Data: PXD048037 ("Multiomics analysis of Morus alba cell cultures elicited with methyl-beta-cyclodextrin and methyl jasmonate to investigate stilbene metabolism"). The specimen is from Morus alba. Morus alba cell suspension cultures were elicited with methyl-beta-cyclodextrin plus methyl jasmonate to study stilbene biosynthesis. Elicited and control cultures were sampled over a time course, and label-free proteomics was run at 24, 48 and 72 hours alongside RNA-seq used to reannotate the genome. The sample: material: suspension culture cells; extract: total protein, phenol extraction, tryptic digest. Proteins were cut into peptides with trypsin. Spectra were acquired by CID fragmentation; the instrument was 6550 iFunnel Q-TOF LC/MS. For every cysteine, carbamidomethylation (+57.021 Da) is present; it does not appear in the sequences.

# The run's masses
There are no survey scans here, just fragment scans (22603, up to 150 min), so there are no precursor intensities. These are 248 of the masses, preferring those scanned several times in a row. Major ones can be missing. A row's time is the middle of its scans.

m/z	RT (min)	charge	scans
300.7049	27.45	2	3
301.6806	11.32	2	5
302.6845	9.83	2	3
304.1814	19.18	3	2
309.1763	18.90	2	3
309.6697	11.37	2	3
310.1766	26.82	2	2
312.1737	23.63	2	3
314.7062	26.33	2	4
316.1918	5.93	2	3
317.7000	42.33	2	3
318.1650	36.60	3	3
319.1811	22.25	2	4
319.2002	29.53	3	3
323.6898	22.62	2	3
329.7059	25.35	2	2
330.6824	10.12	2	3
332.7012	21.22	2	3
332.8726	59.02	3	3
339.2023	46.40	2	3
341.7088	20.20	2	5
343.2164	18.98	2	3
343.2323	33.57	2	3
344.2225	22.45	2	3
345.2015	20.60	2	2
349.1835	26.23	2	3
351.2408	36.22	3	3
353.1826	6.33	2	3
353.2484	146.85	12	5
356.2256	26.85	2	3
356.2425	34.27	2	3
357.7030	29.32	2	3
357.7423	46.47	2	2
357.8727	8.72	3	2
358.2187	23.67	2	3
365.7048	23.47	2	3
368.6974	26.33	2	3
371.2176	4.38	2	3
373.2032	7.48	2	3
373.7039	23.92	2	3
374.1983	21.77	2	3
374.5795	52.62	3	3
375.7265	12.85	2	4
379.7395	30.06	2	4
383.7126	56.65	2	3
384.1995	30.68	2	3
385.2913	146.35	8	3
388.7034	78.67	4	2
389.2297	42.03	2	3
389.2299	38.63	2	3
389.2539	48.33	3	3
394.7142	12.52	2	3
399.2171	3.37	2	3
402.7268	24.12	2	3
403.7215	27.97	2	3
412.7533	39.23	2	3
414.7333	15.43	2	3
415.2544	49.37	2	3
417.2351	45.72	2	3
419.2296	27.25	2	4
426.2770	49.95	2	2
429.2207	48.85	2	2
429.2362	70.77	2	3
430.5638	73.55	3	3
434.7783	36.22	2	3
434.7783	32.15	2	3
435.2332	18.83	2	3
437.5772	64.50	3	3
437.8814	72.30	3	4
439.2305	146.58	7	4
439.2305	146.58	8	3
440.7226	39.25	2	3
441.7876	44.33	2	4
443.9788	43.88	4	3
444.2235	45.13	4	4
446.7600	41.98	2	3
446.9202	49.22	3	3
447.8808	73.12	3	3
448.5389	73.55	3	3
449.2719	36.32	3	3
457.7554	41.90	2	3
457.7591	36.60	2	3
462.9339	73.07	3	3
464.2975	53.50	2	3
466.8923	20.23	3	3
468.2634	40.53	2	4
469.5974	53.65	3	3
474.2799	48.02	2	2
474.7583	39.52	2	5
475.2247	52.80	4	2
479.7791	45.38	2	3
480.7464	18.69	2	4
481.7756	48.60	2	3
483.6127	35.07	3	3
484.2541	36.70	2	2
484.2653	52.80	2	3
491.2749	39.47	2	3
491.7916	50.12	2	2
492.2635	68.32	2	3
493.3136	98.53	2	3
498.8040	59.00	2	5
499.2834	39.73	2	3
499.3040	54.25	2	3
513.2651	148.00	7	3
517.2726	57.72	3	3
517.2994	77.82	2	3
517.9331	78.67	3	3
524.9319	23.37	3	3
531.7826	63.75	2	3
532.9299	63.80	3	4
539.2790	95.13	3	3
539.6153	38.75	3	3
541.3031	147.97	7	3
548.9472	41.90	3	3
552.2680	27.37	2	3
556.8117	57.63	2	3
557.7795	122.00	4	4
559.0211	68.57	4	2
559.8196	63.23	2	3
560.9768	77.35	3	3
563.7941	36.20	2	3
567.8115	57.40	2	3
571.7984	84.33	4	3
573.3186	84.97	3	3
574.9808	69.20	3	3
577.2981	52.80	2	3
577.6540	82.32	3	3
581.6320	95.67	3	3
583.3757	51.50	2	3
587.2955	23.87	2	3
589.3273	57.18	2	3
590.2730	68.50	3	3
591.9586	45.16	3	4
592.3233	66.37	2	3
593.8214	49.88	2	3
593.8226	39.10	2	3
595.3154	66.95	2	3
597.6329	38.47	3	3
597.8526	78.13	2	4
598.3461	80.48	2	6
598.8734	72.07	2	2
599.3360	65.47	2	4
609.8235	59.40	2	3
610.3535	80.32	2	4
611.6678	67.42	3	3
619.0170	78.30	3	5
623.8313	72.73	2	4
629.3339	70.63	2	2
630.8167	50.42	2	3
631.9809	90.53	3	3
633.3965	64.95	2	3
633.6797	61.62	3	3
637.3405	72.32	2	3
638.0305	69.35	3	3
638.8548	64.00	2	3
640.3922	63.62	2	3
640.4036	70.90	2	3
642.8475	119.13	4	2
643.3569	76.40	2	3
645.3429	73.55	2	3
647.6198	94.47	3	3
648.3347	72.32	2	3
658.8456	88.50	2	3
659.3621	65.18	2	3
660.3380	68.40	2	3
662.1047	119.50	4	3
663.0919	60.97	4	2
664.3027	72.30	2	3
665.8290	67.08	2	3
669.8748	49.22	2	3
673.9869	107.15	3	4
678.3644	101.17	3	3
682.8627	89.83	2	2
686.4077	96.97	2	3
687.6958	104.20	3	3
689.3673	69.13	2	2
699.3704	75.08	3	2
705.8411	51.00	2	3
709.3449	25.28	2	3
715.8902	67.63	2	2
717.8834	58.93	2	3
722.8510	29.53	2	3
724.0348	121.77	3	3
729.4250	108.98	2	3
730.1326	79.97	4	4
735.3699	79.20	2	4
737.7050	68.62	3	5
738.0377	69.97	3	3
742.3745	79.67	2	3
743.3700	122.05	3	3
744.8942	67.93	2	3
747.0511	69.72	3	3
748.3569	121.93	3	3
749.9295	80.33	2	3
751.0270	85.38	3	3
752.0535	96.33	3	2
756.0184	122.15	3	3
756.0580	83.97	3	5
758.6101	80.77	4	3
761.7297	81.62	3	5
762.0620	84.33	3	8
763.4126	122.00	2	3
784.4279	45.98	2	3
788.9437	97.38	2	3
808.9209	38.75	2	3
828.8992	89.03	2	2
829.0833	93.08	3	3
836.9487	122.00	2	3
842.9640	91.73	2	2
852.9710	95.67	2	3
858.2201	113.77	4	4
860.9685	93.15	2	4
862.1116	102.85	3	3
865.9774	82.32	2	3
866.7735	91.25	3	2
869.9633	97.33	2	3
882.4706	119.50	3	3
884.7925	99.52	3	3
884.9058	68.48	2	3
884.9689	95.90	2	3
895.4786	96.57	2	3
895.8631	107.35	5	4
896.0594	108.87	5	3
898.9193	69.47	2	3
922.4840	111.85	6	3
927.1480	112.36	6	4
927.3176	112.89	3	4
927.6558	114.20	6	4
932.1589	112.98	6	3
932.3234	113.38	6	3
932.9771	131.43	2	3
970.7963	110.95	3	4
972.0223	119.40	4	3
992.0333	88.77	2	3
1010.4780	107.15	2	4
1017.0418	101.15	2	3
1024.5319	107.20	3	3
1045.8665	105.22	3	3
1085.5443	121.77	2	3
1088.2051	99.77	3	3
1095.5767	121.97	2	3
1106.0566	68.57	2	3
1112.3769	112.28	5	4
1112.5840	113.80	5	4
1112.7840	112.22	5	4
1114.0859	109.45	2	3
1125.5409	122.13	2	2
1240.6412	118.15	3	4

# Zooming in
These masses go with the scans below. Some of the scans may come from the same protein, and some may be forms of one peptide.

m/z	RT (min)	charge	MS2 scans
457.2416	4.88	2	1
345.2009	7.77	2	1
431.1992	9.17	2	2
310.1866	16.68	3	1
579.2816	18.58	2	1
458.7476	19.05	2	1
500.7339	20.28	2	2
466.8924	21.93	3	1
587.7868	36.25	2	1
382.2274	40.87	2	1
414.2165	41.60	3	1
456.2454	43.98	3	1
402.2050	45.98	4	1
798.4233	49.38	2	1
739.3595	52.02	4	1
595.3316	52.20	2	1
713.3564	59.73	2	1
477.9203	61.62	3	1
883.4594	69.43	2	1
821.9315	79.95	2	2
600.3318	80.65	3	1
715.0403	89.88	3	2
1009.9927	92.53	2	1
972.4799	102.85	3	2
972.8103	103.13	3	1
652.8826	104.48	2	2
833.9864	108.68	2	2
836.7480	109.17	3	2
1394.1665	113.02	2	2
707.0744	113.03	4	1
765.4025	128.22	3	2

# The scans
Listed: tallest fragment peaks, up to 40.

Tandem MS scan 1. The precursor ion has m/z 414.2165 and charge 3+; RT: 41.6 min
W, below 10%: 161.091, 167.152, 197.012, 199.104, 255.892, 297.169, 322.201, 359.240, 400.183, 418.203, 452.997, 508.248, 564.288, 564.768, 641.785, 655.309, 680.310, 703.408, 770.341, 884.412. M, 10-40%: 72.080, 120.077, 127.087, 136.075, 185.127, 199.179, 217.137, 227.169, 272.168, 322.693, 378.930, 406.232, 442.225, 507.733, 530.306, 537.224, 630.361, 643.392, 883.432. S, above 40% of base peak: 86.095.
Assigned peaks: y6 at 655.31 | y7 +D at 770.34 | y8 +L at 883.43 | y8^2+ at 442.23 | y9^2+ +M at 507.73 | y10^2+ +I at 564.29 | a2 at 199.18 | Imm-L/I at 86.10
Proposed sequence: LIMLDDAGQHK (high)
Source protein: T-complex protein 1 subunit gamma (L484_020407, W9RFH2, Morus notabilis)

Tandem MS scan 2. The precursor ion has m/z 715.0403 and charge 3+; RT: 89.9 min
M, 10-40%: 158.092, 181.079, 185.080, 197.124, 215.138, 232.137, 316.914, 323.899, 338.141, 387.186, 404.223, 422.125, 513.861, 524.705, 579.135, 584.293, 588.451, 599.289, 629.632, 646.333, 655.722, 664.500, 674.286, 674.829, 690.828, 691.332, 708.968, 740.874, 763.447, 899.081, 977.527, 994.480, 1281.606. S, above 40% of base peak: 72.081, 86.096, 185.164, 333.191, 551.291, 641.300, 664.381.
Assigned peaks: y2 +GR at 232.14 | y3 +T at 333.19 | y4 +A at 404.22 | y5 +F at 551.29 | y6 +L at 664.38 | y7 +V at 763.45 | y9 +DV at 977.53 | b9 at 994.48 | b12 +TAD at 1281.61 | b12^2+ at 641.30 | b13^2+ +V at 690.83 | y1-NH3 at 158.09 | a2 at 185.16 | IT internal at 215.14 | TADV internal at 387.19 | Imm-V at 72.08 | Imm-L/I at 86.10 | b13^2+ isotope at 691.33
Proposed sequence: VITDHGEEITADVVLFATGR (high)
Source protein: Glutathione reductase (GR, A0A6G8IU05, Morus alba)

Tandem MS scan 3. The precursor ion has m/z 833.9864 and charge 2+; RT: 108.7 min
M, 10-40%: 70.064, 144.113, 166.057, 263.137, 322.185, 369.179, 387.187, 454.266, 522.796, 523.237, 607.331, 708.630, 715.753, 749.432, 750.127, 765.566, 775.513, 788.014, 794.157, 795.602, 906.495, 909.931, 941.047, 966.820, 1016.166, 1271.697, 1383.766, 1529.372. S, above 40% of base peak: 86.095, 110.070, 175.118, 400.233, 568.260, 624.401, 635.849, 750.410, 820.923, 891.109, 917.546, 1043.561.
Assigned peaks: y1 +R at 175.12 | y2 +F at 322.19 | y6 at 750.41 | y8 +GV at 906.50 | y9 +H at 1043.56 | y11^2+ +AV at 607.33 | y12^2+ +G at 635.85 | y13 +L at 1383.77 | b7 at 624.40 | b10 +HGV at 917.55 | Imm-L/I at 86.10 | Imm-H at 110.07
Proposed sequence: GILLGAVHGVVESLFR (very high)
Source protein: Acetohydroxy-acid reductoisomerase (L484_004803, W9R9X3, Morus notabilis)

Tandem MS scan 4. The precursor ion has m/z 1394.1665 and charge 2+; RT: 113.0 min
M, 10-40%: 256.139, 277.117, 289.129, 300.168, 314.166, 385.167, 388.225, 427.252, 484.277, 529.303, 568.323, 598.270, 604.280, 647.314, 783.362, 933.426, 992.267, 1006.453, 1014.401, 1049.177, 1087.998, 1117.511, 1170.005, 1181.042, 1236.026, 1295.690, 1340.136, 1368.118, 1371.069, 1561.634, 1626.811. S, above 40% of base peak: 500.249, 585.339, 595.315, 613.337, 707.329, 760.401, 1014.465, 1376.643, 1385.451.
Assigned peaks: y5 at 707.33 | y17^2+ at 1014.47 | y18^2+ +F at 1088.00 | y19^2+ +W at 1181.04 | b3 +EIA at 314.17 | b4 +L at 427.25 | b5 +W at 613.34 | b6 +F at 760.40 | b5-H2O at 595.32 | a5 at 585.34
Proposed sequence: EIALWFPEGTVNWQSNAHPWIYE (low)
Source protein: Nucleoside diphosphate kinase (L484_001634, W9SL33, Morus notabilis), if the peptide is right

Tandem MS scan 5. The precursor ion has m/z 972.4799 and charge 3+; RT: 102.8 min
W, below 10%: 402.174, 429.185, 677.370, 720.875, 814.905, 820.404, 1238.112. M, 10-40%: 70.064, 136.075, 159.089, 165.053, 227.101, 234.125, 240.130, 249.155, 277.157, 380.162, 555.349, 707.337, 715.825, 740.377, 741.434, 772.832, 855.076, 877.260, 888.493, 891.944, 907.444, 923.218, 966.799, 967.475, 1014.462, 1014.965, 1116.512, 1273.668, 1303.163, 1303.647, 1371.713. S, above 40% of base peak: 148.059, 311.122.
Assigned peaks: y1 +E at 148.06 | y2 +Y at 311.12 | y5 +PWI at 707.34 | y9 at 1116.51 | y11^2+ +WQ at 715.83 | y17^2+ at 1014.46 | b5 at 555.35 | b6 +W at 741.43 | b7 +F at 888.49 | b12 at 1371.71 | b22^2+ at 1303.16 | b2-H2O at 240.13 | b12-H2O^2+ at 677.37 | b15-NH3^2+ at 891.94 | prec-NH3^3+ at 966.80 | PE internal at 227.10 | WQS internal at 402.17 | NWQ internal at 429.19 | Imm-P at 70.06 | Imm-Y at 136.08 | y17^2+ isotope at 1014.97
Proposed sequence: KEIALWFPEGTVNWQSNAHPWIYE (high)
Source protein: Nucleoside diphosphate kinase (L484_001634, W9SL33, Morus notabilis)

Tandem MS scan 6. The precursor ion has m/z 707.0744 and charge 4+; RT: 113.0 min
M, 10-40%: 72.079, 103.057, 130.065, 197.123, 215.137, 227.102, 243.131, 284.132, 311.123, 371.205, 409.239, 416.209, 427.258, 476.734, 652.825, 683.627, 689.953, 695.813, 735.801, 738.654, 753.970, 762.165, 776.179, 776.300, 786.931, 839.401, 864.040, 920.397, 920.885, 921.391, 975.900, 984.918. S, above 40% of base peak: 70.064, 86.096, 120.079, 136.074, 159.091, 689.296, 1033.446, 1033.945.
Assigned peaks: y15^2+ at 920.40 | y16^2+ +E at 984.92 | y17^2+ +P at 1033.45 | b2 +EI at 243.13 | b4 +AL at 427.26 | a2 at 215.14 | PE internal at 227.10 | Imm-P at 70.06 | Imm-V at 72.08 | Imm-L/I at 86.10 | Imm-F at 120.08 | Imm-Y at 136.07 | Imm-W at 159.09 | y17^2+ isotope at 1033.95
Proposed sequence: EIALWFPEGTVNWQSNAHPWIYE with a potassium ion in place of a proton (+37.956 Da); the site is not settled (very low)
Source protein: Nucleoside diphosphate kinase (L484_001634, W9SL33, Morus notabilis), if the peptide is right

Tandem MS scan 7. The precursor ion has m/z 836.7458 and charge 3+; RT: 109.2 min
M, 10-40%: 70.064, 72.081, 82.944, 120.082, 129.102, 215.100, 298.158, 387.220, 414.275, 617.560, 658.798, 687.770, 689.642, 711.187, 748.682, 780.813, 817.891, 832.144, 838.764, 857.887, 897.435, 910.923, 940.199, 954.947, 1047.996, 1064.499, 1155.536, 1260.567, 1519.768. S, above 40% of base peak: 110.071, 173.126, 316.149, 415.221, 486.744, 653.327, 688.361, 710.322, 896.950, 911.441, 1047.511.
Assigned peaks: y6 at 688.36 | y8^2+ +HF at 486.74 | y11^2+ +FSV at 653.33 | y15^2+ at 896.95 | y17^2+ +WD at 1047.51 | b3 +SLD at 316.15 | b4 +V at 415.22 | b15^2+ at 910.92 | b12-H2O^2+ at 710.32 | a2 at 173.13 | a4 at 387.22 | DV internal at 215.10 | Imm-P at 70.06 | Imm-V at 72.08 | Imm-H at 110.07 | Imm-F at 120.08
Proposed sequence: SLDVWDPFKDFSVHFPSELSR (high)
Source protein: SHSP domain-containing protein (L484_006026, W9QE87, Morus notabilis)

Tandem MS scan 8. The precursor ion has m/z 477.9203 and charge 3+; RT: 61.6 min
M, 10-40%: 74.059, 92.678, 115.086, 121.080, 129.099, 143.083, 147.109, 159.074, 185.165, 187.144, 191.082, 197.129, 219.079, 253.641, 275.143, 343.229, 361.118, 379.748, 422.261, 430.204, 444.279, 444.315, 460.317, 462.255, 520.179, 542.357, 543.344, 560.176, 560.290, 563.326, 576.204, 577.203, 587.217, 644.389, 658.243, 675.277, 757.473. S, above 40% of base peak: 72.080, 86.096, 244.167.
Assigned peaks: y1 +K at 147.11 | y1^2+ at 74.06 | y2 +P at 244.17 | y3 +V at 343.23 | y4 +T at 444.28 | y5 +V at 543.34 | y6 +T at 644.39 | y7 +L at 757.47 | b2 +AS at 159.07 | b6 at 576.20 | b7 +V at 675.28 | y1-H2O at 129.10 | b7-NH3 at 658.24 | SM-CO internal at 191.08 | SM internal at 219.08 | Imm-V at 72.08 | Imm-L/I at 86.10
Proposed sequence: ASMDNGVLTVTVPK (very high)
Source protein: SHSP domain-containing protein (L484_006026, W9QE87, Morus notabilis)

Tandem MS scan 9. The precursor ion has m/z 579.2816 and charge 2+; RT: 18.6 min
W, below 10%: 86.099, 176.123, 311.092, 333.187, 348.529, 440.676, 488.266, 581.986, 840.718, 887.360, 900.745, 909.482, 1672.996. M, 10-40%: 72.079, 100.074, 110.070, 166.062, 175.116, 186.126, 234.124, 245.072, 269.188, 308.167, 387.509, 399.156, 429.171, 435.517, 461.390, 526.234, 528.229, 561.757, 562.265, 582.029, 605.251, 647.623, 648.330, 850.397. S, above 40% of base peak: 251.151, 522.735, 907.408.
Assigned peaks: y1 +R at 175.12 | y3 +SA at 333.19 | y6 +SVE at 648.33 | y8 +SD at 850.40 | y9 +G at 907.41 | y10^2+ +H at 522.74 | b2 +IH at 251.15 | b3 +G at 308.17 | Imm-V at 72.08 | Imm-L/I at 86.10 | Imm-H at 110.07
Proposed sequence: IHGSDSVESAR (very high)
Source protein: Nucleoside diphosphate kinase (L484_001634, W9SL33, Morus notabilis)

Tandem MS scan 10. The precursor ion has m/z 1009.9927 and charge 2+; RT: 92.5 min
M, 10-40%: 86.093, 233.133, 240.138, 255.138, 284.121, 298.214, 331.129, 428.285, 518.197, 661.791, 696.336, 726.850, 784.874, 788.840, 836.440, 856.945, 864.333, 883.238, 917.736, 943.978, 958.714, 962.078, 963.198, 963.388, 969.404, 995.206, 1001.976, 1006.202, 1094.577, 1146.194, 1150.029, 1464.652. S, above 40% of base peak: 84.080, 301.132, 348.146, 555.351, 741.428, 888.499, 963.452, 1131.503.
Relative to scan 5, the neutral mass is about 896.45 Da lighter. Recurring here: scan 5's b5, b6 and b7.
Assigned peaks: y3 +QSN at 348.15 | y10 at 1131.50 | y12 +WF at 1464.65 | b5 at 555.35 | b6 +W at 741.43 | b7 +F at 888.50 | b14^2+ at 836.44 | b16^2+ +QS at 943.98 | y3-NH3 at 331.13 | b2-H2O at 240.14 | IAL internal at 298.21 | Imm-K-NH3 at 84.08
Proposed sequence: KEIALWFPEGTVNWQSN (low)
Source protein: Nucleoside diphosphate kinase (L484_001634, W9SL33, Morus notabilis), if the peptide is right

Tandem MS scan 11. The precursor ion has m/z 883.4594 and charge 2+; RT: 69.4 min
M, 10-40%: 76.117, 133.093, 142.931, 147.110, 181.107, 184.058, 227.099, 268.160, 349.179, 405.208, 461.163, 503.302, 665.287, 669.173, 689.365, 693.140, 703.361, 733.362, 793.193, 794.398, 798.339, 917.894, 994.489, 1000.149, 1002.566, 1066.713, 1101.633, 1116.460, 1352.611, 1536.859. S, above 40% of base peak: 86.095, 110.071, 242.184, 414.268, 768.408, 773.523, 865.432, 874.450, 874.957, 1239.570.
Assigned peaks: no ion series assigned
Proposed sequence: unidentified

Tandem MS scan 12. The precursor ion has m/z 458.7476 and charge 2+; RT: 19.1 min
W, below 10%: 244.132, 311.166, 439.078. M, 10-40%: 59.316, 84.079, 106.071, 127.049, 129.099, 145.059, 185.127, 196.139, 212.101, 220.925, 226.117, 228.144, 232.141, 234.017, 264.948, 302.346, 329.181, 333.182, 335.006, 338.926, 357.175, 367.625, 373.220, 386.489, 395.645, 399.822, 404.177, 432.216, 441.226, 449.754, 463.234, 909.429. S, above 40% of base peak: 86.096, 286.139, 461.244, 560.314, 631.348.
Assigned peaks: y2 +GR at 232.14 | y4 +QT at 461.24 | y5 +V at 560.31 | y6 +A at 631.35 | b3 +GDL at 286.14 | b4 +A at 357.18 | a2 at 145.06 | a4 at 329.18 | LA internal at 185.13 | Imm-L/I at 86.10
Proposed sequence: GDLAVQTGR (very high)
Source protein: Nucleoside diphosphate kinase (L484_006917, W9SFA4, Morus notabilis)

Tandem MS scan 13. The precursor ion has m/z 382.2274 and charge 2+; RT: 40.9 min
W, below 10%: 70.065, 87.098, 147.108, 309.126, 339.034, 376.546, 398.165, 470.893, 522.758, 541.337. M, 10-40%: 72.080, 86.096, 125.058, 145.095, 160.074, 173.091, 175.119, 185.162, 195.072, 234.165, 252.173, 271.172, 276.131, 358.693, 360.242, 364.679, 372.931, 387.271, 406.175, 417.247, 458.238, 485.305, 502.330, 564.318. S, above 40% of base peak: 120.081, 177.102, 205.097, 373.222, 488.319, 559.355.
Assigned peaks: y1 +R at 175.12 | y3 +VI at 387.27 | y4 +T at 488.32 | y5 +A at 559.36 | b2 +GF at 205.10 | b3 +A at 276.13 | b5-H2O at 458.24 | a2 at 177.10 | prec-H2O^2+ at 373.22 | AT internal at 173.09 | Imm-V at 72.08 | Imm-L/I at 86.10 | Imm-F at 120.08 | Imm-L/I isotope at 87.10
Proposed sequence: GFATVIR (high)
Source protein: Ribonuclease (L484_011603, W9RKR0, Morus notabilis)

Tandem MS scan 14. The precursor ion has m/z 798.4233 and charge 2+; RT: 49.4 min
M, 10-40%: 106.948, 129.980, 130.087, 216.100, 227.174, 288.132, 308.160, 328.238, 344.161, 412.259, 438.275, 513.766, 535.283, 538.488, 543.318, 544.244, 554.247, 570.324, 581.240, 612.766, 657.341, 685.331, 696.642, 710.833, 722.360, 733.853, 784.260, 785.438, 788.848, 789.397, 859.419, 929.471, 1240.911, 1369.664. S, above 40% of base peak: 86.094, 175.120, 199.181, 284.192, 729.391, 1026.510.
Assigned peaks: y1 +R at 175.12 | y5 at 543.32 | y7 +S(fo)A at 729.39 | y9 +AE at 929.47 | y10 +P at 1026.51 | y10^2+ at 513.77 | y14 at 1369.66 | y14^2+ at 685.33 | b2 +II at 227.17 | b3 +G at 284.19 | b6 +ATN at 570.32 | b5-H2O at 438.28 | a2 at 199.18 | Imm-L/I at 86.09
Proposed sequence: IIGATNPAES(fo)APGTIR (low)
Source protein: Nucleoside diphosphate kinase (L484_001634, W9SL33, Morus notabilis), if the peptide is right

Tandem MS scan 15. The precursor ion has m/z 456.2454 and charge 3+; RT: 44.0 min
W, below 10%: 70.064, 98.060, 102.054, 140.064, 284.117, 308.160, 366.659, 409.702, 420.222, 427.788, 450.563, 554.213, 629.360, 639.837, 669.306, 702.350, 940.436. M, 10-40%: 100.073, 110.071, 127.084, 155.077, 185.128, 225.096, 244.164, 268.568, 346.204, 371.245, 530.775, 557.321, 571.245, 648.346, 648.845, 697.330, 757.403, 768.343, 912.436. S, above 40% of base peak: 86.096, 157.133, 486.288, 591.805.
Assigned peaks: y2 +PK at 244.16 | y4 +EI at 486.29 | y10^2+ at 591.81 | y11^2+ +L at 648.35 | b2 +AL at 185.13 | b7 at 768.34 | y11-NH3^2+ at 639.84 | a2 at 157.13 | prec-NH3^3+ at 450.56 | SH internal at 225.10 | Imm-P at 70.06 | Imm-L/I at 86.10 | Imm-E at 102.05 | Imm-H at 110.07 | y11^2+ isotope at 648.85
Proposed sequence: ALSHEETLEIPK (high)
Source protein: Gamma carbonic anhydrase-like 2 (L484_010119, W9QC98, Morus notabilis)

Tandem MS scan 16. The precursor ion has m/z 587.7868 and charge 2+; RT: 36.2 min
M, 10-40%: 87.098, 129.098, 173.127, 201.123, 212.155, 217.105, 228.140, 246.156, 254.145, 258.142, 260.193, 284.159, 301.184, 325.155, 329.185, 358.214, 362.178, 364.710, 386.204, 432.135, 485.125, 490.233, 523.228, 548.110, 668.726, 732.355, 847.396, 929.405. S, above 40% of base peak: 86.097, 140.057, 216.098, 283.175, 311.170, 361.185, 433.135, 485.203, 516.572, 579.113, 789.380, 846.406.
Assigned peaks: y2 +AR at 246.16 | y3 +D at 361.19 | y4 +E at 490.23 | y6 +EI at 732.36 | y7 +G at 789.38 | y8 +G at 846.41 | b3 +GAS at 216.10 | b4 +L at 329.19 | b5 +G at 386.20 | b10 at 929.41 | b4-H2O at 311.17 | SL-CO internal at 173.13 | SL internal at 201.12 | Imm-L/I at 86.10
Proposed sequence: GASLGGEIEDAR (very high)
Source protein: Glutathione reductase (GR, A0A6G8IU05, Morus alba)

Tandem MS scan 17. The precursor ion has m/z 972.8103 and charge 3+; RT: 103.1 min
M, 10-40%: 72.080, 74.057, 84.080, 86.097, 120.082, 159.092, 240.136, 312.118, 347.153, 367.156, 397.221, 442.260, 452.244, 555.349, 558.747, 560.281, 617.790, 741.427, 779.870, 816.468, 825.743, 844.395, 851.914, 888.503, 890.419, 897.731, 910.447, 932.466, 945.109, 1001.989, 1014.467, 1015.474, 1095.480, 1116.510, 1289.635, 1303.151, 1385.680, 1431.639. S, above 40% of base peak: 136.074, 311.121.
Assigned peaks: y2 +YE at 311.12 | y6 at 844.40 | y9 +SNA at 1116.51 | y17^2+ at 1014.47 | b4 at 442.26 | b5 +L at 555.35 | b6 +W at 741.43 | b7 +F at 888.50 | b22^2+ at 1303.15 | b2-H2O at 240.14 | PWI internal at 397.22 | Imm-V at 72.08 | Imm-K-NH3 at 84.08 | Imm-L/I at 86.10 | Imm-F at 120.08 | Imm-Y at 136.07 | Imm-W at 159.09
Proposed sequence: KEIALWFPEGTVNWQSNAHPWIYE with an M+1 precursor (high)
Source protein: Nucleoside diphosphate kinase (L484_001634, W9SL33, Morus notabilis)

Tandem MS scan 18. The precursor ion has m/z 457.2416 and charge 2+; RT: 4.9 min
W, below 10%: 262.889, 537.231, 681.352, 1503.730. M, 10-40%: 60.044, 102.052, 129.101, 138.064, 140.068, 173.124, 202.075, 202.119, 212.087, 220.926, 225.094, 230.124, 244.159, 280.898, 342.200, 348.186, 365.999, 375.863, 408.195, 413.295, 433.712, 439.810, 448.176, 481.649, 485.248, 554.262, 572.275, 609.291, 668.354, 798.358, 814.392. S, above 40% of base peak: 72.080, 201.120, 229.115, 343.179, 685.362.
Assigned peaks: y3 +NSK at 348.19 | y4 +H at 485.25 | y5 +S at 572.28 | y6 +L at 685.36 | y6^2+ at 343.18 | y7 +E at 814.39 | b2 +VE at 229.12 | b3 +L at 342.20 | y1-H2O at 129.10 | y5-H2O at 554.26 | a2 at 201.12 | Imm-S at 60.04 | Imm-V at 72.08
Proposed sequence: VELSHNSK (very high)
Source protein: Serine/arginine-rich splicing factor 7 (L484_027802, W9RD44, Morus notabilis)

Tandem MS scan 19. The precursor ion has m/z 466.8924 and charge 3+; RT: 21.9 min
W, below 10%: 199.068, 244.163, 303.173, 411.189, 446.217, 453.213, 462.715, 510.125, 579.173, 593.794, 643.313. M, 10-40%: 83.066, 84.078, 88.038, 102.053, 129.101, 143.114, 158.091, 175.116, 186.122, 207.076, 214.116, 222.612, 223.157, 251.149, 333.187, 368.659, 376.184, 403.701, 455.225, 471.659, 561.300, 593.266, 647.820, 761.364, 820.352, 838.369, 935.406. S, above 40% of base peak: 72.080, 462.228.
Assigned peaks: y1 +R at 175.12 | y3 +SA at 333.19 | y4 +E at 462.23 | y5 +V at 561.30 | y9 at 935.41 | b2 +NV at 214.12 | b8 at 838.37 | y1-NH3 at 158.09 | y4-H2O^2+ at 222.61 | b8-H2O at 820.35 | a2 at 186.12 | IH internal at 251.15 | Imm-V at 72.08 | Imm-D at 88.04 | Imm-E at 102.05
Proposed sequence: NVIHGSDS(fo)VESAR (low); else NVIHGS(fo)DSVESAR (low)
Source protein: Nucleoside diphosphate kinase (L484_001634, W9SL33, Morus notabilis)

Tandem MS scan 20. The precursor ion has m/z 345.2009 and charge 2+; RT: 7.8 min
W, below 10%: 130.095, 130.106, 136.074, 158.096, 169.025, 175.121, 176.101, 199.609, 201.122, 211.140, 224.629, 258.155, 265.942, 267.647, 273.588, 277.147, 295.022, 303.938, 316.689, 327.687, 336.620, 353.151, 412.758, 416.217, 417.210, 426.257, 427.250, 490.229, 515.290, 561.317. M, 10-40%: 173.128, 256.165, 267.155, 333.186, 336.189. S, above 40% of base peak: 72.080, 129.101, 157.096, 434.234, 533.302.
Assigned peaks: y1 +R at 175.12 | y3 +TG at 333.19 | y4 +T at 434.23 | y5 +V at 533.30 | y5^2+ at 267.16 | y6^2+ +V at 316.69 | b2 +GV at 157.10 | b3 +V at 256.17 | b6 +TTG at 515.29 | y4-NH3 at 417.21 | y5-H2O^2+ at 258.16 | a2 at 129.10 | prec-H2O^2+ at 336.19 | VT-CO internal at 173.13 | VT internal at 201.12 | Imm-V at 72.08 | a2 isotope at 130.11
Proposed sequence: GVVTTGR (very high)
Source protein: Nucleoside diphosphate kinase (L484_001634, W9SL33, Morus notabilis)

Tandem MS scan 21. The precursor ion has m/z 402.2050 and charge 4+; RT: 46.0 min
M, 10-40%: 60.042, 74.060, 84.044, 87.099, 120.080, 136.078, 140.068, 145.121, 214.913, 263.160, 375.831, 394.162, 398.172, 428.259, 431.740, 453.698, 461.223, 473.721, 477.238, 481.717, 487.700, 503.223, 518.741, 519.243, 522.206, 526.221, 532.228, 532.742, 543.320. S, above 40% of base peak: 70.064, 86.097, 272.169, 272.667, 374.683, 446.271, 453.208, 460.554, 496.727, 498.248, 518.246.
Assigned peaks: y4 at 446.27 | y5 +P at 543.32 | y5^2+ at 272.17 | y10^2+ at 518.74 | y4-H2O at 428.26 | y5-H2O^2+ at 263.16 | Imm-P at 70.06 | Imm-T at 74.06 | Imm-L/I at 86.10 | y10^2+ isotope at 519.24
Proposed sequence: IIGATNPAESAPGTIR with a calcium ion in place of two protons (+37.947 Da) (unlocalised) (very low)
Source protein: Nucleoside diphosphate kinase (L484_001634, W9SL33, Morus notabilis), if the peptide is right

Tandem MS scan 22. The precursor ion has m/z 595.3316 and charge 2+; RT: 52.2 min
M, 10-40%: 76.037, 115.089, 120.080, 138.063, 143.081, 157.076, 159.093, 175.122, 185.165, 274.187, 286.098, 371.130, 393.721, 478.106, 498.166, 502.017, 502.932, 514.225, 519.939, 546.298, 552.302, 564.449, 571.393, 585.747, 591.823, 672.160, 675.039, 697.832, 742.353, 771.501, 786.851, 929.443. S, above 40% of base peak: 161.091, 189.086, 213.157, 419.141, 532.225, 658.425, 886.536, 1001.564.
Assigned peaks: y1 +R at 175.12 | y2 +V at 274.19 | y5 +VVV at 571.39 | y6 +S at 658.43 | y8 +DI at 886.54 | y9 +D at 1001.56 | b2 +ST at 189.09 | b4 +DD at 419.14 | b5 +I at 532.23 | a2 at 161.09
Proposed sequence: STDDISVVVVR (high)
Source protein: protein-serine/threonine phosphatase (L484_009608, W9SHZ4, Morus notabilis)

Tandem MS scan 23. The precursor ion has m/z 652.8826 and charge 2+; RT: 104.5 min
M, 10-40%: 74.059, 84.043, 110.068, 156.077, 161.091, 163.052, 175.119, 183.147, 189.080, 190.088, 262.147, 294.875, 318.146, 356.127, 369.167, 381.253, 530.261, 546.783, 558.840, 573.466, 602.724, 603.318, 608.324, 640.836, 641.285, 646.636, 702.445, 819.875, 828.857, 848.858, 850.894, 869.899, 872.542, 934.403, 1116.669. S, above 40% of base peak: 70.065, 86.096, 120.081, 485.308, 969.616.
Assigned peaks: y1 +R at 175.12 | y2 +S at 262.15 | y6 at 702.45 | y8 +GL at 872.54 | y9 +P at 969.62 | y9^2+ at 485.31 | y10 +F at 1116.67 | y10^2+ at 558.84 | b6 at 603.32 | b3-H2O at 318.15 | a1 at 74.06 | a2 at 161.09 | Imm-P at 70.07 | Imm-L/I at 86.10 | Imm-F at 120.08
Proposed sequence: TSFPGLLTLLSR (very high)
Source protein: Plastid-lipid-associated protein (L484_014140, W9R965, Morus notabilis)

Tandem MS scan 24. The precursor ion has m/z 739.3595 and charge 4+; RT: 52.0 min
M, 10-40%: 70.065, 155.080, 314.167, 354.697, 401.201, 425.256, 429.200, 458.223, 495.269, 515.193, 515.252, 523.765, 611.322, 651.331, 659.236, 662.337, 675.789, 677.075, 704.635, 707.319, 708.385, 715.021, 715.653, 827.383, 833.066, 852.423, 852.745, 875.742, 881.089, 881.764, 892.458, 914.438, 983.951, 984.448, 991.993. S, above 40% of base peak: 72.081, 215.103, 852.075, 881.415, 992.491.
Assigned peaks: y3 +HLR at 425.26 | y5 +AD at 611.32 | y6 +P at 708.39 | y6^2+ at 354.70 | y8 +PS at 892.46 | y9^2+ +P at 495.27 | y10^2+ +G at 523.77 | y13^2+ +PSA at 651.33 | y19^2+ at 991.99 | y20^3+ +C at 715.02 | y23^3+ +PEQ at 833.07 | y24^3+ +G at 852.08 | y25^3+ +S at 881.09 | b2 +VD at 215.10 | b3 +V at 314.17 | b4 +S at 401.20 | b5 +G at 458.22 | b15^2+ at 827.38 | y10-NH3^2+ at 515.25 | GP internal at 155.08 | PEQC internal at 515.19 | Imm-P at 70.07 | Imm-V at 72.08
Proposed sequence: VDVSGPEQCPEEGRLPSAGPPSPADHLR (high)
Source protein: L-ascorbate peroxidase (L484_013363, W9QYX9, Morus notabilis)

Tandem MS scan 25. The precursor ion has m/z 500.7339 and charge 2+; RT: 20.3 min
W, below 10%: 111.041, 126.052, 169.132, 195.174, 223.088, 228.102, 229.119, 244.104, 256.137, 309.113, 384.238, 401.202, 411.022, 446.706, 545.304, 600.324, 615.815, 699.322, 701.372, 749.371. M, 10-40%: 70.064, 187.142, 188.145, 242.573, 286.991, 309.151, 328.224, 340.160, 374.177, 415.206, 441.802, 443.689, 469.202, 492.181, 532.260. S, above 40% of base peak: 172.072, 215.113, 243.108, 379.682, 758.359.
Assigned peaks: y4 at 532.26 | y6 +PE at 758.36 | y6^2+ at 379.68 | y7^2+ +A at 415.21 | b3 +GGG at 172.07 | b4 +A at 243.11 | b5 +P at 340.16 | b6 +E at 469.20 | a4 at 215.11 | Imm-P at 70.06
Proposed sequence: GGGAPEGNWR (high)
Source protein: Glycine-rich RNA-binding protein 7 (L484_018550, W9QGZ6, Morus notabilis)

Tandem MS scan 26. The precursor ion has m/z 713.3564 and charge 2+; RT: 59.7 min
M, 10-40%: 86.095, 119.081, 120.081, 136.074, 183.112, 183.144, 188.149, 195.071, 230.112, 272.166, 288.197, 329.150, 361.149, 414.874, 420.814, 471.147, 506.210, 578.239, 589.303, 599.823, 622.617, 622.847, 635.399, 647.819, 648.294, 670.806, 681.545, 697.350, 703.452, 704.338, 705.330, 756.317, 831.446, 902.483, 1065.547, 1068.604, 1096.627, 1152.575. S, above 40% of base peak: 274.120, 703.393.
Assigned peaks: y2 +LR at 288.20 | y6 at 703.39 | y7 +Q at 831.45 | y8 +A at 902.48 | y9 +Y at 1065.55 | y10 +S at 1152.58 | b2 +IC at 274.12 | b3 +S at 361.15 | y11-NH3^2+ at 648.29 | b4-H2O at 506.21 | prec-H2O^2+ at 704.34 | Imm-L/I at 86.10 | Imm-Y at 136.07
Proposed sequence: ICSYAQGMNLLR (low); else ICSYAQGMNLIR (low)
Source protein: 6-phosphogluconate dehydrogenase, decarboxylating (L484_026532, W9QZ41, Morus notabilis)

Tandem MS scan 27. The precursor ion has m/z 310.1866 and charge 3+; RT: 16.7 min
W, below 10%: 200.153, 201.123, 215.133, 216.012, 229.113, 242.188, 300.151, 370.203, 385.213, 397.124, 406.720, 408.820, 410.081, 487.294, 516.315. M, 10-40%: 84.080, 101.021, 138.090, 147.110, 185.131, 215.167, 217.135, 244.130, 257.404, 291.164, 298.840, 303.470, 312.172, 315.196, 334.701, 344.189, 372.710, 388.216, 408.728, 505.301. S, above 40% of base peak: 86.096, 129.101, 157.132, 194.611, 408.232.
Assigned peaks: y1 +K at 147.11 | y3 +SG at 291.16 | y4 +P at 388.22 | y4^2+ at 194.61 | y5 +K at 516.32 | y6^2+ +L at 315.20 | y7^2+ +D at 372.71 | y8^2+ +A at 408.23 | b2 +LA at 185.13 | b3 +D at 300.15 | y1-H2O at 129.10 | y4-H2O at 370.20 | a2 at 157.13 | Imm-K-NH3 at 84.08 | Imm-L/I at 86.10
Proposed sequence: LADLKPSGK (very high)
Source protein: dihydroxy-acid dehydratase (L484_017928, W9R9B5, Morus notabilis)

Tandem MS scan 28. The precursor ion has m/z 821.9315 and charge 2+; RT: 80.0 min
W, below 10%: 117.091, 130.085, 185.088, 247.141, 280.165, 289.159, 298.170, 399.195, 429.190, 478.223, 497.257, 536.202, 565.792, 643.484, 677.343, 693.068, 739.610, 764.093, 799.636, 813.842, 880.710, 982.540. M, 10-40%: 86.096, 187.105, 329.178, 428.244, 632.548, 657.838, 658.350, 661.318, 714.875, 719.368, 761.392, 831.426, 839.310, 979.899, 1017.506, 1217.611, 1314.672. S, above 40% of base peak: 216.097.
Assigned peaks: y2 +NR at 289.16 | y6 at 661.32 | y8 +AV at 831.43 | y9 +W at 1017.51 | y10^2+ +I at 565.79 | y11 +S at 1217.61 | y12 +P at 1314.67 | y12^2+ at 657.84 | b2 +TN at 216.10 | b3 +I at 329.18 | b9 at 982.54 | Imm-L/I at 86.10
Proposed sequence: TNIPSIWAVGDVTNR (very high)
Source protein: Glutathione reductase (GR, A0A6G8IU05, Morus alba)

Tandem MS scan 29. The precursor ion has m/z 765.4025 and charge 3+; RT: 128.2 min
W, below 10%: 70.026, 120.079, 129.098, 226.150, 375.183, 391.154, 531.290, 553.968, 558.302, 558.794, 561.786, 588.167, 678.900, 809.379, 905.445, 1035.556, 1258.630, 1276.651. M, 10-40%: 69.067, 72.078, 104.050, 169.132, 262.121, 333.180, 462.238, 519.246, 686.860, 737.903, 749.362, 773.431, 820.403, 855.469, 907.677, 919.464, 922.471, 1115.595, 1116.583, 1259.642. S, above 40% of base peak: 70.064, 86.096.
Assigned peaks: y3 +EGK at 333.18 | y4 +W at 519.25 | y6 +MV at 749.36 | y6^2+ at 375.18 | y7 +A at 820.40 | y8 +V at 919.46 | y10 +PV at 1115.60 | y10^2+ at 558.30 | y12 +SG at 1259.64 | y13^2+ +I at 686.86 | b2 +FN at 262.12 | b5 +GLV at 531.29 | b7 +DY at 809.38 | b8 +I at 922.47 | b9 +I at 1035.56 | b12 +SGP at 1276.65 | b8-NH3 at 905.45 | b12-H2O at 1258.63 | Imm-P at 70.06 | Imm-V at 72.08 | Imm-L/I at 86.10 | Imm-M at 104.05 | Imm-F at 120.08
Proposed sequence: FNGLVDYIISGPVVAMVWEGK (very high)
Source protein: Nucleoside diphosphate kinase (L484_001634, W9SL33, Morus notabilis)

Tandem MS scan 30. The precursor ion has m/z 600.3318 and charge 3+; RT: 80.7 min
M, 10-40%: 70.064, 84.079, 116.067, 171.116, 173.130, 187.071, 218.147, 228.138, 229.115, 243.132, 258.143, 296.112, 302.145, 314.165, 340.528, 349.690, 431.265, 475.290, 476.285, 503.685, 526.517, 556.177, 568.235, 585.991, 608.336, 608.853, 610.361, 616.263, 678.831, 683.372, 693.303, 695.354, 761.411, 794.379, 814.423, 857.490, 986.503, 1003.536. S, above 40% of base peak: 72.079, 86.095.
Assigned peaks: y5 at 475.29 | y7 +DK(carb) at 761.41 | y9 +EL at 1003.54 | b2 +LN at 228.14 | y9-NH3 at 986.50 | Imm-V at 72.08 | Imm-L/I at 86.10
Proposed sequence: LNLEAVGVELDK(carb)TGAVK (very low); else LNLEAVGVELDKTGAVK(carb) (very low)
Source protein: Glutathione reductase (GR, A0A6G8IU05, Morus alba), if the peptide is right

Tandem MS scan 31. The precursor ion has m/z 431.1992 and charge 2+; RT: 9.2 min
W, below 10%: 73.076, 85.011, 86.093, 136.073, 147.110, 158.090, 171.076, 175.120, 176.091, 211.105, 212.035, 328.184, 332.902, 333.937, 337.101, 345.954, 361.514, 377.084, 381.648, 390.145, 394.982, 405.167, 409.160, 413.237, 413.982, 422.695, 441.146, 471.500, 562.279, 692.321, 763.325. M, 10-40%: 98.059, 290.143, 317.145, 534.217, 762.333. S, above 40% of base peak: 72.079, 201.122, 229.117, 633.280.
Assigned peaks: y1 +R at 175.12 | y2 +D at 290.14 | y3 +D at 405.17 | y4 +E at 534.22 | y5 +V at 633.28 | y5^2+ at 317.15 | y6 +E at 762.33 | b2 +VE at 229.12 | b3 +V at 328.18 | y1-NH3 at 158.09 | b2-H2O at 211.11 | a2 at 201.12 | prec-NH3^2+ at 422.70 | Imm-V at 72.08
Proposed sequence: VEVEDDR (very high)
Source protein: SHSP domain-containing protein (L484_006026, W9QE87, Morus notabilis)

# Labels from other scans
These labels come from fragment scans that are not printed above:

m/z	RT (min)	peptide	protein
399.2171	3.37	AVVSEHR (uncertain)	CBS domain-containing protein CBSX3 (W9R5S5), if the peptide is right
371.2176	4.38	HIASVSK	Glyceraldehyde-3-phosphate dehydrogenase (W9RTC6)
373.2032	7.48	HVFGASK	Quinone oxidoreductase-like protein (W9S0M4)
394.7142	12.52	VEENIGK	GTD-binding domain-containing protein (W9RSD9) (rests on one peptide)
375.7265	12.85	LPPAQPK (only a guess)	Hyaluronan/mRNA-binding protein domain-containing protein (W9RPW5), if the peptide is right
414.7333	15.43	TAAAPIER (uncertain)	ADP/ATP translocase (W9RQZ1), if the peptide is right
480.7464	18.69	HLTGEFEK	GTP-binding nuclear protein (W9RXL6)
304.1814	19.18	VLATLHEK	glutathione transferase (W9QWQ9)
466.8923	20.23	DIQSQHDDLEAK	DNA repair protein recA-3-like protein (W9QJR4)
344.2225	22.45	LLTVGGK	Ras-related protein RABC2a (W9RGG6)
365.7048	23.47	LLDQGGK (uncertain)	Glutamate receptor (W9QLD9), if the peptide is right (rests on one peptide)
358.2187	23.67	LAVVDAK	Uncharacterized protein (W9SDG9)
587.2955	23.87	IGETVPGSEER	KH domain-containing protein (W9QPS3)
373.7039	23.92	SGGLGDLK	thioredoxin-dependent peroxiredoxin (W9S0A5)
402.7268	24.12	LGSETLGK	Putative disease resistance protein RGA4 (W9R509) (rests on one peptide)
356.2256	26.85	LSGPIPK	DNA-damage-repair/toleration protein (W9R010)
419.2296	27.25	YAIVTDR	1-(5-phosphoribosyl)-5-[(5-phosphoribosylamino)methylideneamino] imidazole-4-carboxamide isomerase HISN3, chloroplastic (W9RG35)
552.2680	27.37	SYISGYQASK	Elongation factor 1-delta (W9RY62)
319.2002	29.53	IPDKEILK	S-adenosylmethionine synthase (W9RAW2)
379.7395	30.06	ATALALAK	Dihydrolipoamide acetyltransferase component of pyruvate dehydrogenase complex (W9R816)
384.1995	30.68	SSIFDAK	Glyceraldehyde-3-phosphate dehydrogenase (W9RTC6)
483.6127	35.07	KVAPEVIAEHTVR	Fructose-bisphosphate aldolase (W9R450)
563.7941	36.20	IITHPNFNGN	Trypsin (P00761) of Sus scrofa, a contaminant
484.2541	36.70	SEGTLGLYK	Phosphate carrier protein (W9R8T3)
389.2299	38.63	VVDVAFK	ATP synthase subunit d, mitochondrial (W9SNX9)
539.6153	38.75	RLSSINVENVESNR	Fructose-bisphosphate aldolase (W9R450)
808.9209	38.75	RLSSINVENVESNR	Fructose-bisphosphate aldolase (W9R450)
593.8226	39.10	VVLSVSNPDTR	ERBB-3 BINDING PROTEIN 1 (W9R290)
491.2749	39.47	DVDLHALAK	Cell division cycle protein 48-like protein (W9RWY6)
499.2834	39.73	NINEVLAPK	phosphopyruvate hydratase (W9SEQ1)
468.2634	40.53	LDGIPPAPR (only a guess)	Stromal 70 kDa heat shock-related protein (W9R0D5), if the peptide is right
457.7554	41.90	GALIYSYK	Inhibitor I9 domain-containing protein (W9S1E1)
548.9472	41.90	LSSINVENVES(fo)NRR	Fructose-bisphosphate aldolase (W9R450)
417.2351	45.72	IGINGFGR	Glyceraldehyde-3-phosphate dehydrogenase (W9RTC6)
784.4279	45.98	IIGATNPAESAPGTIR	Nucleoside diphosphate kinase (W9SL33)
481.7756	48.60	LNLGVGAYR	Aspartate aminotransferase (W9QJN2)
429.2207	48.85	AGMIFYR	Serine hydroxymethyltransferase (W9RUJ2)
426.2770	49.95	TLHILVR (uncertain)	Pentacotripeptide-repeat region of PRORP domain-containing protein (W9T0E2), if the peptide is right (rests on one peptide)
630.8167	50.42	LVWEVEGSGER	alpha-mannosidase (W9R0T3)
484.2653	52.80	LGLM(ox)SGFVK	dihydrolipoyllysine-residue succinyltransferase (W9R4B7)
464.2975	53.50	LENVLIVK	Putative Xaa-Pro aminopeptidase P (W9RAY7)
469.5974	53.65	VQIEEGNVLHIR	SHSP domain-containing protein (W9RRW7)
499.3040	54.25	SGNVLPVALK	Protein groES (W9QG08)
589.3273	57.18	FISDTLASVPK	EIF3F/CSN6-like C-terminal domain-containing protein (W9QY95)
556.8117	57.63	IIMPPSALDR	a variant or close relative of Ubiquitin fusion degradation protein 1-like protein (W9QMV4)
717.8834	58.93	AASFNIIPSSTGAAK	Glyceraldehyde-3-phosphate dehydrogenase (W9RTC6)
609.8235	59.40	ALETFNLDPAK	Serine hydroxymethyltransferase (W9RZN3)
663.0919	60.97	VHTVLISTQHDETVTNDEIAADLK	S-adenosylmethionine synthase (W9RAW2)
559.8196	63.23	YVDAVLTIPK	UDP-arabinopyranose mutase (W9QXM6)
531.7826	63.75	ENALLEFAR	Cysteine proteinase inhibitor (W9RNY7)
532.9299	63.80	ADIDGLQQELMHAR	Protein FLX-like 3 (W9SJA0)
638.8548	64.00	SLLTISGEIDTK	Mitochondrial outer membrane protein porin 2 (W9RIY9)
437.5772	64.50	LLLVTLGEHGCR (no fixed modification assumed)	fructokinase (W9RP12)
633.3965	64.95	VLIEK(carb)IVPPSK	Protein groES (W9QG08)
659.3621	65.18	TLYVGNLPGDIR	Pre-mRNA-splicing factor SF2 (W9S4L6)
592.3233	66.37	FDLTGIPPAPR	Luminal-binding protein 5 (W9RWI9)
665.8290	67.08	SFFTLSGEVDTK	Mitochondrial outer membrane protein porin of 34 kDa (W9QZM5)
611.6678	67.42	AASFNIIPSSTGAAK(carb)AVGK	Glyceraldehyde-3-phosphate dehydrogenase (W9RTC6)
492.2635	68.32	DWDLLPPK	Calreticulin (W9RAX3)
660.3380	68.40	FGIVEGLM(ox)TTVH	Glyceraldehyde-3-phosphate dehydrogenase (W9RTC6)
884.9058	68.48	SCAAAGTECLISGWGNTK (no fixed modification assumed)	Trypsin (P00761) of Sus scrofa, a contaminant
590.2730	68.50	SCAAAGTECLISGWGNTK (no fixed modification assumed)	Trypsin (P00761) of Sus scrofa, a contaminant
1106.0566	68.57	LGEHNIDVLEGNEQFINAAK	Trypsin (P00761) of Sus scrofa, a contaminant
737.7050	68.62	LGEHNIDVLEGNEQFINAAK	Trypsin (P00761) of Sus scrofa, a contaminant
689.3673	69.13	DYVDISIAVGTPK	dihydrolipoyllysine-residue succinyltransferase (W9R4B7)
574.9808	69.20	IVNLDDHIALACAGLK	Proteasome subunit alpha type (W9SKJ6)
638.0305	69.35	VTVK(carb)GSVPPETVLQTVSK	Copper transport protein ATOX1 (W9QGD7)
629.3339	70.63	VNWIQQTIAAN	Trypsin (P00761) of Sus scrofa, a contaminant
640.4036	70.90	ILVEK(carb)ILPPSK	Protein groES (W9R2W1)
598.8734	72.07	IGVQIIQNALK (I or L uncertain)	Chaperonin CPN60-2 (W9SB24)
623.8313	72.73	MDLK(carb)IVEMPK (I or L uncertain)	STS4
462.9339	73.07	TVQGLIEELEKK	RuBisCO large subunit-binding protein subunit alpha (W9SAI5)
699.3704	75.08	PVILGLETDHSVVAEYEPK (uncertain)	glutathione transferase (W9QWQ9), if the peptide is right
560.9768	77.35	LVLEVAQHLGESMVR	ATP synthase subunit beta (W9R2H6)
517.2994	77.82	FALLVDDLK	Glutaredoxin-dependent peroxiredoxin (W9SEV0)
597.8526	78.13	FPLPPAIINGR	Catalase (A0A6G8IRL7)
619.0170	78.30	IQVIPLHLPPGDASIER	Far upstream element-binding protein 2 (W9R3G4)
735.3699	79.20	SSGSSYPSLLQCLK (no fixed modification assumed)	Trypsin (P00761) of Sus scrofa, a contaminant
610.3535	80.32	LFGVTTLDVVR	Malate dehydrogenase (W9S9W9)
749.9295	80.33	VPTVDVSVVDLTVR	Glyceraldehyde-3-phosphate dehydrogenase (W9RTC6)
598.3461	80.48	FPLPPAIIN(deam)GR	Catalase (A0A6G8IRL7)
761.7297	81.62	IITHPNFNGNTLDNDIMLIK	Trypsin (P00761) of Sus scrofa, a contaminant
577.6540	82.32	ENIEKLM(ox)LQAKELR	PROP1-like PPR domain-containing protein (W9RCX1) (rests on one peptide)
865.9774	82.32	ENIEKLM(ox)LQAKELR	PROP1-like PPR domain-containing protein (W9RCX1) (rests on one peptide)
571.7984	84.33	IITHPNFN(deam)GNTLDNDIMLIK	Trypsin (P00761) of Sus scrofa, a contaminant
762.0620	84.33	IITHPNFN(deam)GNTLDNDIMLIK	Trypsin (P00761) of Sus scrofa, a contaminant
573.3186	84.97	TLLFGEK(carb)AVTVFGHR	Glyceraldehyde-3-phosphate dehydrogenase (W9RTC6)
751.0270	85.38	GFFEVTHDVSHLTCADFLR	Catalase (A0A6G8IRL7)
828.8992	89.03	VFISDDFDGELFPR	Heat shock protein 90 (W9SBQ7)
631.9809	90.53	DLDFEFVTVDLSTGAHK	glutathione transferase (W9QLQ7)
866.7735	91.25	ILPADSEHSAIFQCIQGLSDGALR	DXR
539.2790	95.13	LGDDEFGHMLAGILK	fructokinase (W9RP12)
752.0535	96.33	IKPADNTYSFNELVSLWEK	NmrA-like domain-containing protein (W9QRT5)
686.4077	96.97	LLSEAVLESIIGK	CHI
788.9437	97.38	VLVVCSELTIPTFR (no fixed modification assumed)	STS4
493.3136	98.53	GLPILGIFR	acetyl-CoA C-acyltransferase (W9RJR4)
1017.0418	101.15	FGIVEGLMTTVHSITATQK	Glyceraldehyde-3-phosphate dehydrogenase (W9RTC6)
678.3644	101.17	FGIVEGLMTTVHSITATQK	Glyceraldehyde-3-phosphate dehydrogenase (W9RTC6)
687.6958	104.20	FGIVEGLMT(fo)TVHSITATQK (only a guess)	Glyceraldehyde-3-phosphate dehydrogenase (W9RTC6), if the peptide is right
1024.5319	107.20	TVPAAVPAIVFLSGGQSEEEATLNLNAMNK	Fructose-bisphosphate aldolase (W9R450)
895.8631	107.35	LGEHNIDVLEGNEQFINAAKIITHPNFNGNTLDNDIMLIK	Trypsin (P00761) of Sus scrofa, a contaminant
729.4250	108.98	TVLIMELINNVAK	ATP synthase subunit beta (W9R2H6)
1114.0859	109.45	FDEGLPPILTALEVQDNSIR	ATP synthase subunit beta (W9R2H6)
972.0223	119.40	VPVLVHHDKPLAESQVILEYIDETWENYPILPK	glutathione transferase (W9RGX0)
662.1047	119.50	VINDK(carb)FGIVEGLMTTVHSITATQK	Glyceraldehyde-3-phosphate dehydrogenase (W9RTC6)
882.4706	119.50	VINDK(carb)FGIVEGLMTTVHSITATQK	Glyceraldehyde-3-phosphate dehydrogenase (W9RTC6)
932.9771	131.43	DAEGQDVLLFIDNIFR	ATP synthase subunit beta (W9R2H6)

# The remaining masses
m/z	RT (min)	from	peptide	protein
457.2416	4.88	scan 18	VELSHNSK	Serine/arginine-rich splicing factor 7 (W9RD44)
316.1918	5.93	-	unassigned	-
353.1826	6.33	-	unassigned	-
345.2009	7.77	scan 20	GVVTTGR	Nucleoside diphosphate kinase (W9SL33)
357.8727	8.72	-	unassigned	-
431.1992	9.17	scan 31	VEVEDDR	SHSP domain-containing protein (W9QE87)
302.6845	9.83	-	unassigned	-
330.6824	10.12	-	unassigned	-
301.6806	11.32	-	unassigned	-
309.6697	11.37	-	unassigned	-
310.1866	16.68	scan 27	LADLKPSGK	dihydroxy-acid dehydratase (W9R9B5)
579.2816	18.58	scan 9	IHGSDSVESAR	Nucleoside diphosphate kinase (W9SL33)
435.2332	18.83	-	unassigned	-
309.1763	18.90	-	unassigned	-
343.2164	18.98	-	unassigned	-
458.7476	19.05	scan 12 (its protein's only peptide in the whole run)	GDLAVQTGR	Nucleoside diphosphate kinase (W9SFA4) (rests on one peptide)
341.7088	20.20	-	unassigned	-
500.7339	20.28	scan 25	GGGAPEGNWR	Glycine-rich RNA-binding protein 7 (W9QGZ6)
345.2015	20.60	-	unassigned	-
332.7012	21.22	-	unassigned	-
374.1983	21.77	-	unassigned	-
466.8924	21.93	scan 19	NVIHGSDS(fo)VESAR (site uncertain)	Nucleoside diphosphate kinase (W9SL33)
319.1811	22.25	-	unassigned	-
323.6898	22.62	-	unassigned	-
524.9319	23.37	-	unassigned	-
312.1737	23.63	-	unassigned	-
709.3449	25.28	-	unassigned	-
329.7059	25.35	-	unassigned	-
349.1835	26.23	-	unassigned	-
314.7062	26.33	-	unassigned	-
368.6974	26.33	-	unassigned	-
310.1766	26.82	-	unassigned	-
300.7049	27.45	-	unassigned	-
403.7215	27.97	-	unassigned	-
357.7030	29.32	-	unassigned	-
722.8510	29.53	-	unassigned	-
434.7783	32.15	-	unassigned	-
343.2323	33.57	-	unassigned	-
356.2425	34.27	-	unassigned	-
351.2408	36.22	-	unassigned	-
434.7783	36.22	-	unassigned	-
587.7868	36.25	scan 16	GASLGGEIEDAR	Glutathione reductase (A0A6G8IU05)
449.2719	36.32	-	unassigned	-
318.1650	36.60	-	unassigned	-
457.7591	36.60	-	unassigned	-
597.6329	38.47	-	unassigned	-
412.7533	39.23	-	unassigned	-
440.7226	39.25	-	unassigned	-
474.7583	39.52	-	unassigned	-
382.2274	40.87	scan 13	GFATVIR	Ribonuclease (W9RKR0)
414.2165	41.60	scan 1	LIMLDDAGQHK	T-complex protein 1 subunit gamma (W9RFH2)
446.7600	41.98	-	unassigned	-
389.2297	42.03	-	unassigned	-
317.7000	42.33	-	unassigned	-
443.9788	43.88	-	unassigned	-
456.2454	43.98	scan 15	ALSHEETLEIPK	Gamma carbonic anhydrase-like 2 (W9QC98)
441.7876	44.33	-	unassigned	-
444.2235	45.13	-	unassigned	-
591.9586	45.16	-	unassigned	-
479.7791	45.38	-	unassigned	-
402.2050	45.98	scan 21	IIGATNPAESAPGTIR with a calcium ion in place of two protons (+37.947 Da); the site is not settled (only a guess)	Nucleoside diphosphate kinase (W9SL33), if the peptide is right
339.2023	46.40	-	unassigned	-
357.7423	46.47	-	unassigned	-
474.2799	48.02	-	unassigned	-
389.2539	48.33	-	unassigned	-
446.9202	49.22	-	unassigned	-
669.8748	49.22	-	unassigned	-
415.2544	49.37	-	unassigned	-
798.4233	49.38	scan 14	IIGATNPAES(fo)APGTIR (only a guess)	Nucleoside diphosphate kinase (W9SL33), if the peptide is right
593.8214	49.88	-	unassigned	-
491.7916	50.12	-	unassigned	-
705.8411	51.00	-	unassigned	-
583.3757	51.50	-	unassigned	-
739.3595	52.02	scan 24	VDVSGPEQCPEEGRLPSAGPPSPADHLR	L-ascorbate peroxidase (W9QYX9)
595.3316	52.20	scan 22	STDDISVVVVR	protein-serine/threonine phosphatase (W9SHZ4)
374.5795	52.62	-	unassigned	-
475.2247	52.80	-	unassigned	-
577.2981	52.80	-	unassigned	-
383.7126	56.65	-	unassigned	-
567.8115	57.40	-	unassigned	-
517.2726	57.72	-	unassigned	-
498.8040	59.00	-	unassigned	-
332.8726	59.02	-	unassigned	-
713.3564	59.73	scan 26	ICSYAQGMNLLR (I or L uncertain)	6-phosphogluconate dehydrogenase, decarboxylating (W9QZ41)
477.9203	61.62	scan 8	ASMDNGVLTVTVPK	SHSP domain-containing protein (W9QE87)
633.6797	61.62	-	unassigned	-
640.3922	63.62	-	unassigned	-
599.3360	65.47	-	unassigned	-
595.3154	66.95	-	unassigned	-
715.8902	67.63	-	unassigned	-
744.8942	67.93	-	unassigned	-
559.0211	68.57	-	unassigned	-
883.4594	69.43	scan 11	unassigned	-
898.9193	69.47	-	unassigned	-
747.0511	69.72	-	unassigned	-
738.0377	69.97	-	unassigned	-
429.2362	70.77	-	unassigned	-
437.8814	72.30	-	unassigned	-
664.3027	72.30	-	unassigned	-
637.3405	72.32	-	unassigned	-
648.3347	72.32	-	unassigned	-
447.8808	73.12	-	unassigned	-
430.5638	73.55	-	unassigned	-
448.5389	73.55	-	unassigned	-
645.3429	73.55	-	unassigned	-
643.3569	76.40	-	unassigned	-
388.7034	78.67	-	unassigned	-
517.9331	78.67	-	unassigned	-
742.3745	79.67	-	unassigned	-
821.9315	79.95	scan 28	TNIPSIWAVGDVTNR	Glutathione reductase (A0A6G8IU05)
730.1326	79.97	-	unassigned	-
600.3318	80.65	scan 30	LNLEAVGVELDK(carb)TGAVK (only a guess)	Glutathione reductase (A0A6G8IU05), if the peptide is right
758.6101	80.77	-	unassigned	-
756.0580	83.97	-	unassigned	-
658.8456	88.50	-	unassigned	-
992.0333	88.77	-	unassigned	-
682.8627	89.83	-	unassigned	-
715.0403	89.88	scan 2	VITDHGEEITADVVLFATGR	Glutathione reductase (A0A6G8IU05)
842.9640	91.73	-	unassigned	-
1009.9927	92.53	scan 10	KEIALWFPEGTVNWQSN (uncertain)	Nucleoside diphosphate kinase (W9SL33), if the peptide is right
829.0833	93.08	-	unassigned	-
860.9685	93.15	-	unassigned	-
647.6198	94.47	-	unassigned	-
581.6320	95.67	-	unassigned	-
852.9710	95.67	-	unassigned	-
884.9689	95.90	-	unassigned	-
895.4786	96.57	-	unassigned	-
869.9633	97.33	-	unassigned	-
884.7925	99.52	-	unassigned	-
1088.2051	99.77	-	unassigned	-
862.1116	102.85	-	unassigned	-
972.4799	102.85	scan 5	KEIALWFPEGTVNWQSNAHPWIYE	Nucleoside diphosphate kinase (W9SL33)
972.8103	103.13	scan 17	KEIALWFPEGTVNWQSNAHPWIYE with an M+1 precursor	Nucleoside diphosphate kinase (W9SL33)
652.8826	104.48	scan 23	TSFPGLLTLLSR	Plastid-lipid-associated protein (W9R965)
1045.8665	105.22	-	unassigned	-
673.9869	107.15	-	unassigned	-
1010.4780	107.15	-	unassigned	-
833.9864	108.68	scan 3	GILLGAVHGVVESLFR	Acetohydroxy-acid reductoisomerase (W9R9X3)
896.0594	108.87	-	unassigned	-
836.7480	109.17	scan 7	SLDVWDPFKDFSVHFPSELSR	SHSP domain-containing protein (W9QE87)
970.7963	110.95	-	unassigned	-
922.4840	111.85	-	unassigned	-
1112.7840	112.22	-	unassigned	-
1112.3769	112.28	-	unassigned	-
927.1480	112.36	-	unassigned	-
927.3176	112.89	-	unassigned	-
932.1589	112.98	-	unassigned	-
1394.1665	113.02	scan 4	EIALWFPEGTVNWQSNAHPWIYE (uncertain)	Nucleoside diphosphate kinase (W9SL33), if the peptide is right
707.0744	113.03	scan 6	EIALWFPEGTVNWQSNAHPWIYE, carrying a potassium ion in place of a proton (+37.956 Da) at an undetermined site (only a guess)	Nucleoside diphosphate kinase (W9SL33), if the peptide is right
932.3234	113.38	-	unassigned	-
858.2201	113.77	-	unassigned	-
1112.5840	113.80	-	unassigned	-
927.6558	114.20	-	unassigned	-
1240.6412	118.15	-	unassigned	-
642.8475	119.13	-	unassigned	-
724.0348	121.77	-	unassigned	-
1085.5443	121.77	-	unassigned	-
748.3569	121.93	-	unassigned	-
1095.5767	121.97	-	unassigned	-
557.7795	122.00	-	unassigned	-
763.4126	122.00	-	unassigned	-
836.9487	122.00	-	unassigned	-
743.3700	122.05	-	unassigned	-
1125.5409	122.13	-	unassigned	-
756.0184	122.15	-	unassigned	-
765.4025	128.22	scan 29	FNGLVDYIISGPVVAMVWEGK	Nucleoside diphosphate kinase (W9SL33)
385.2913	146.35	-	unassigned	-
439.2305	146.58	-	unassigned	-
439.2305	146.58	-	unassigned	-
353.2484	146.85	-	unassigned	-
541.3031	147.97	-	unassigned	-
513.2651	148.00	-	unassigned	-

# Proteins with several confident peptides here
- Scans 2, 16 and 28: 3 peptides of Glutathione reductase (GR, A0A6G8IU05, Morus alba). These scans cover residues 84-95, 276-295 and 325-339 of its 496 residues. Scan 30 may belong here too.
- Scans 5, 9, 17, 19, 20 and 29: 5 peptides of Nucleoside diphosphate kinase (L484_001634, W9SL33, Morus notabilis). These scans cover residues 58-85 and 112-148 of its 148 residues. Scans 4, 6, 10, 14 and 21 may belong here too.
- Scans 7, 8 and 31: 3 peptides of SHSP domain-containing protein (L484_006026, W9QE87, Morus notabilis). These scans cover residues 21-41, 76-82 and 128-141 of its 156 residues.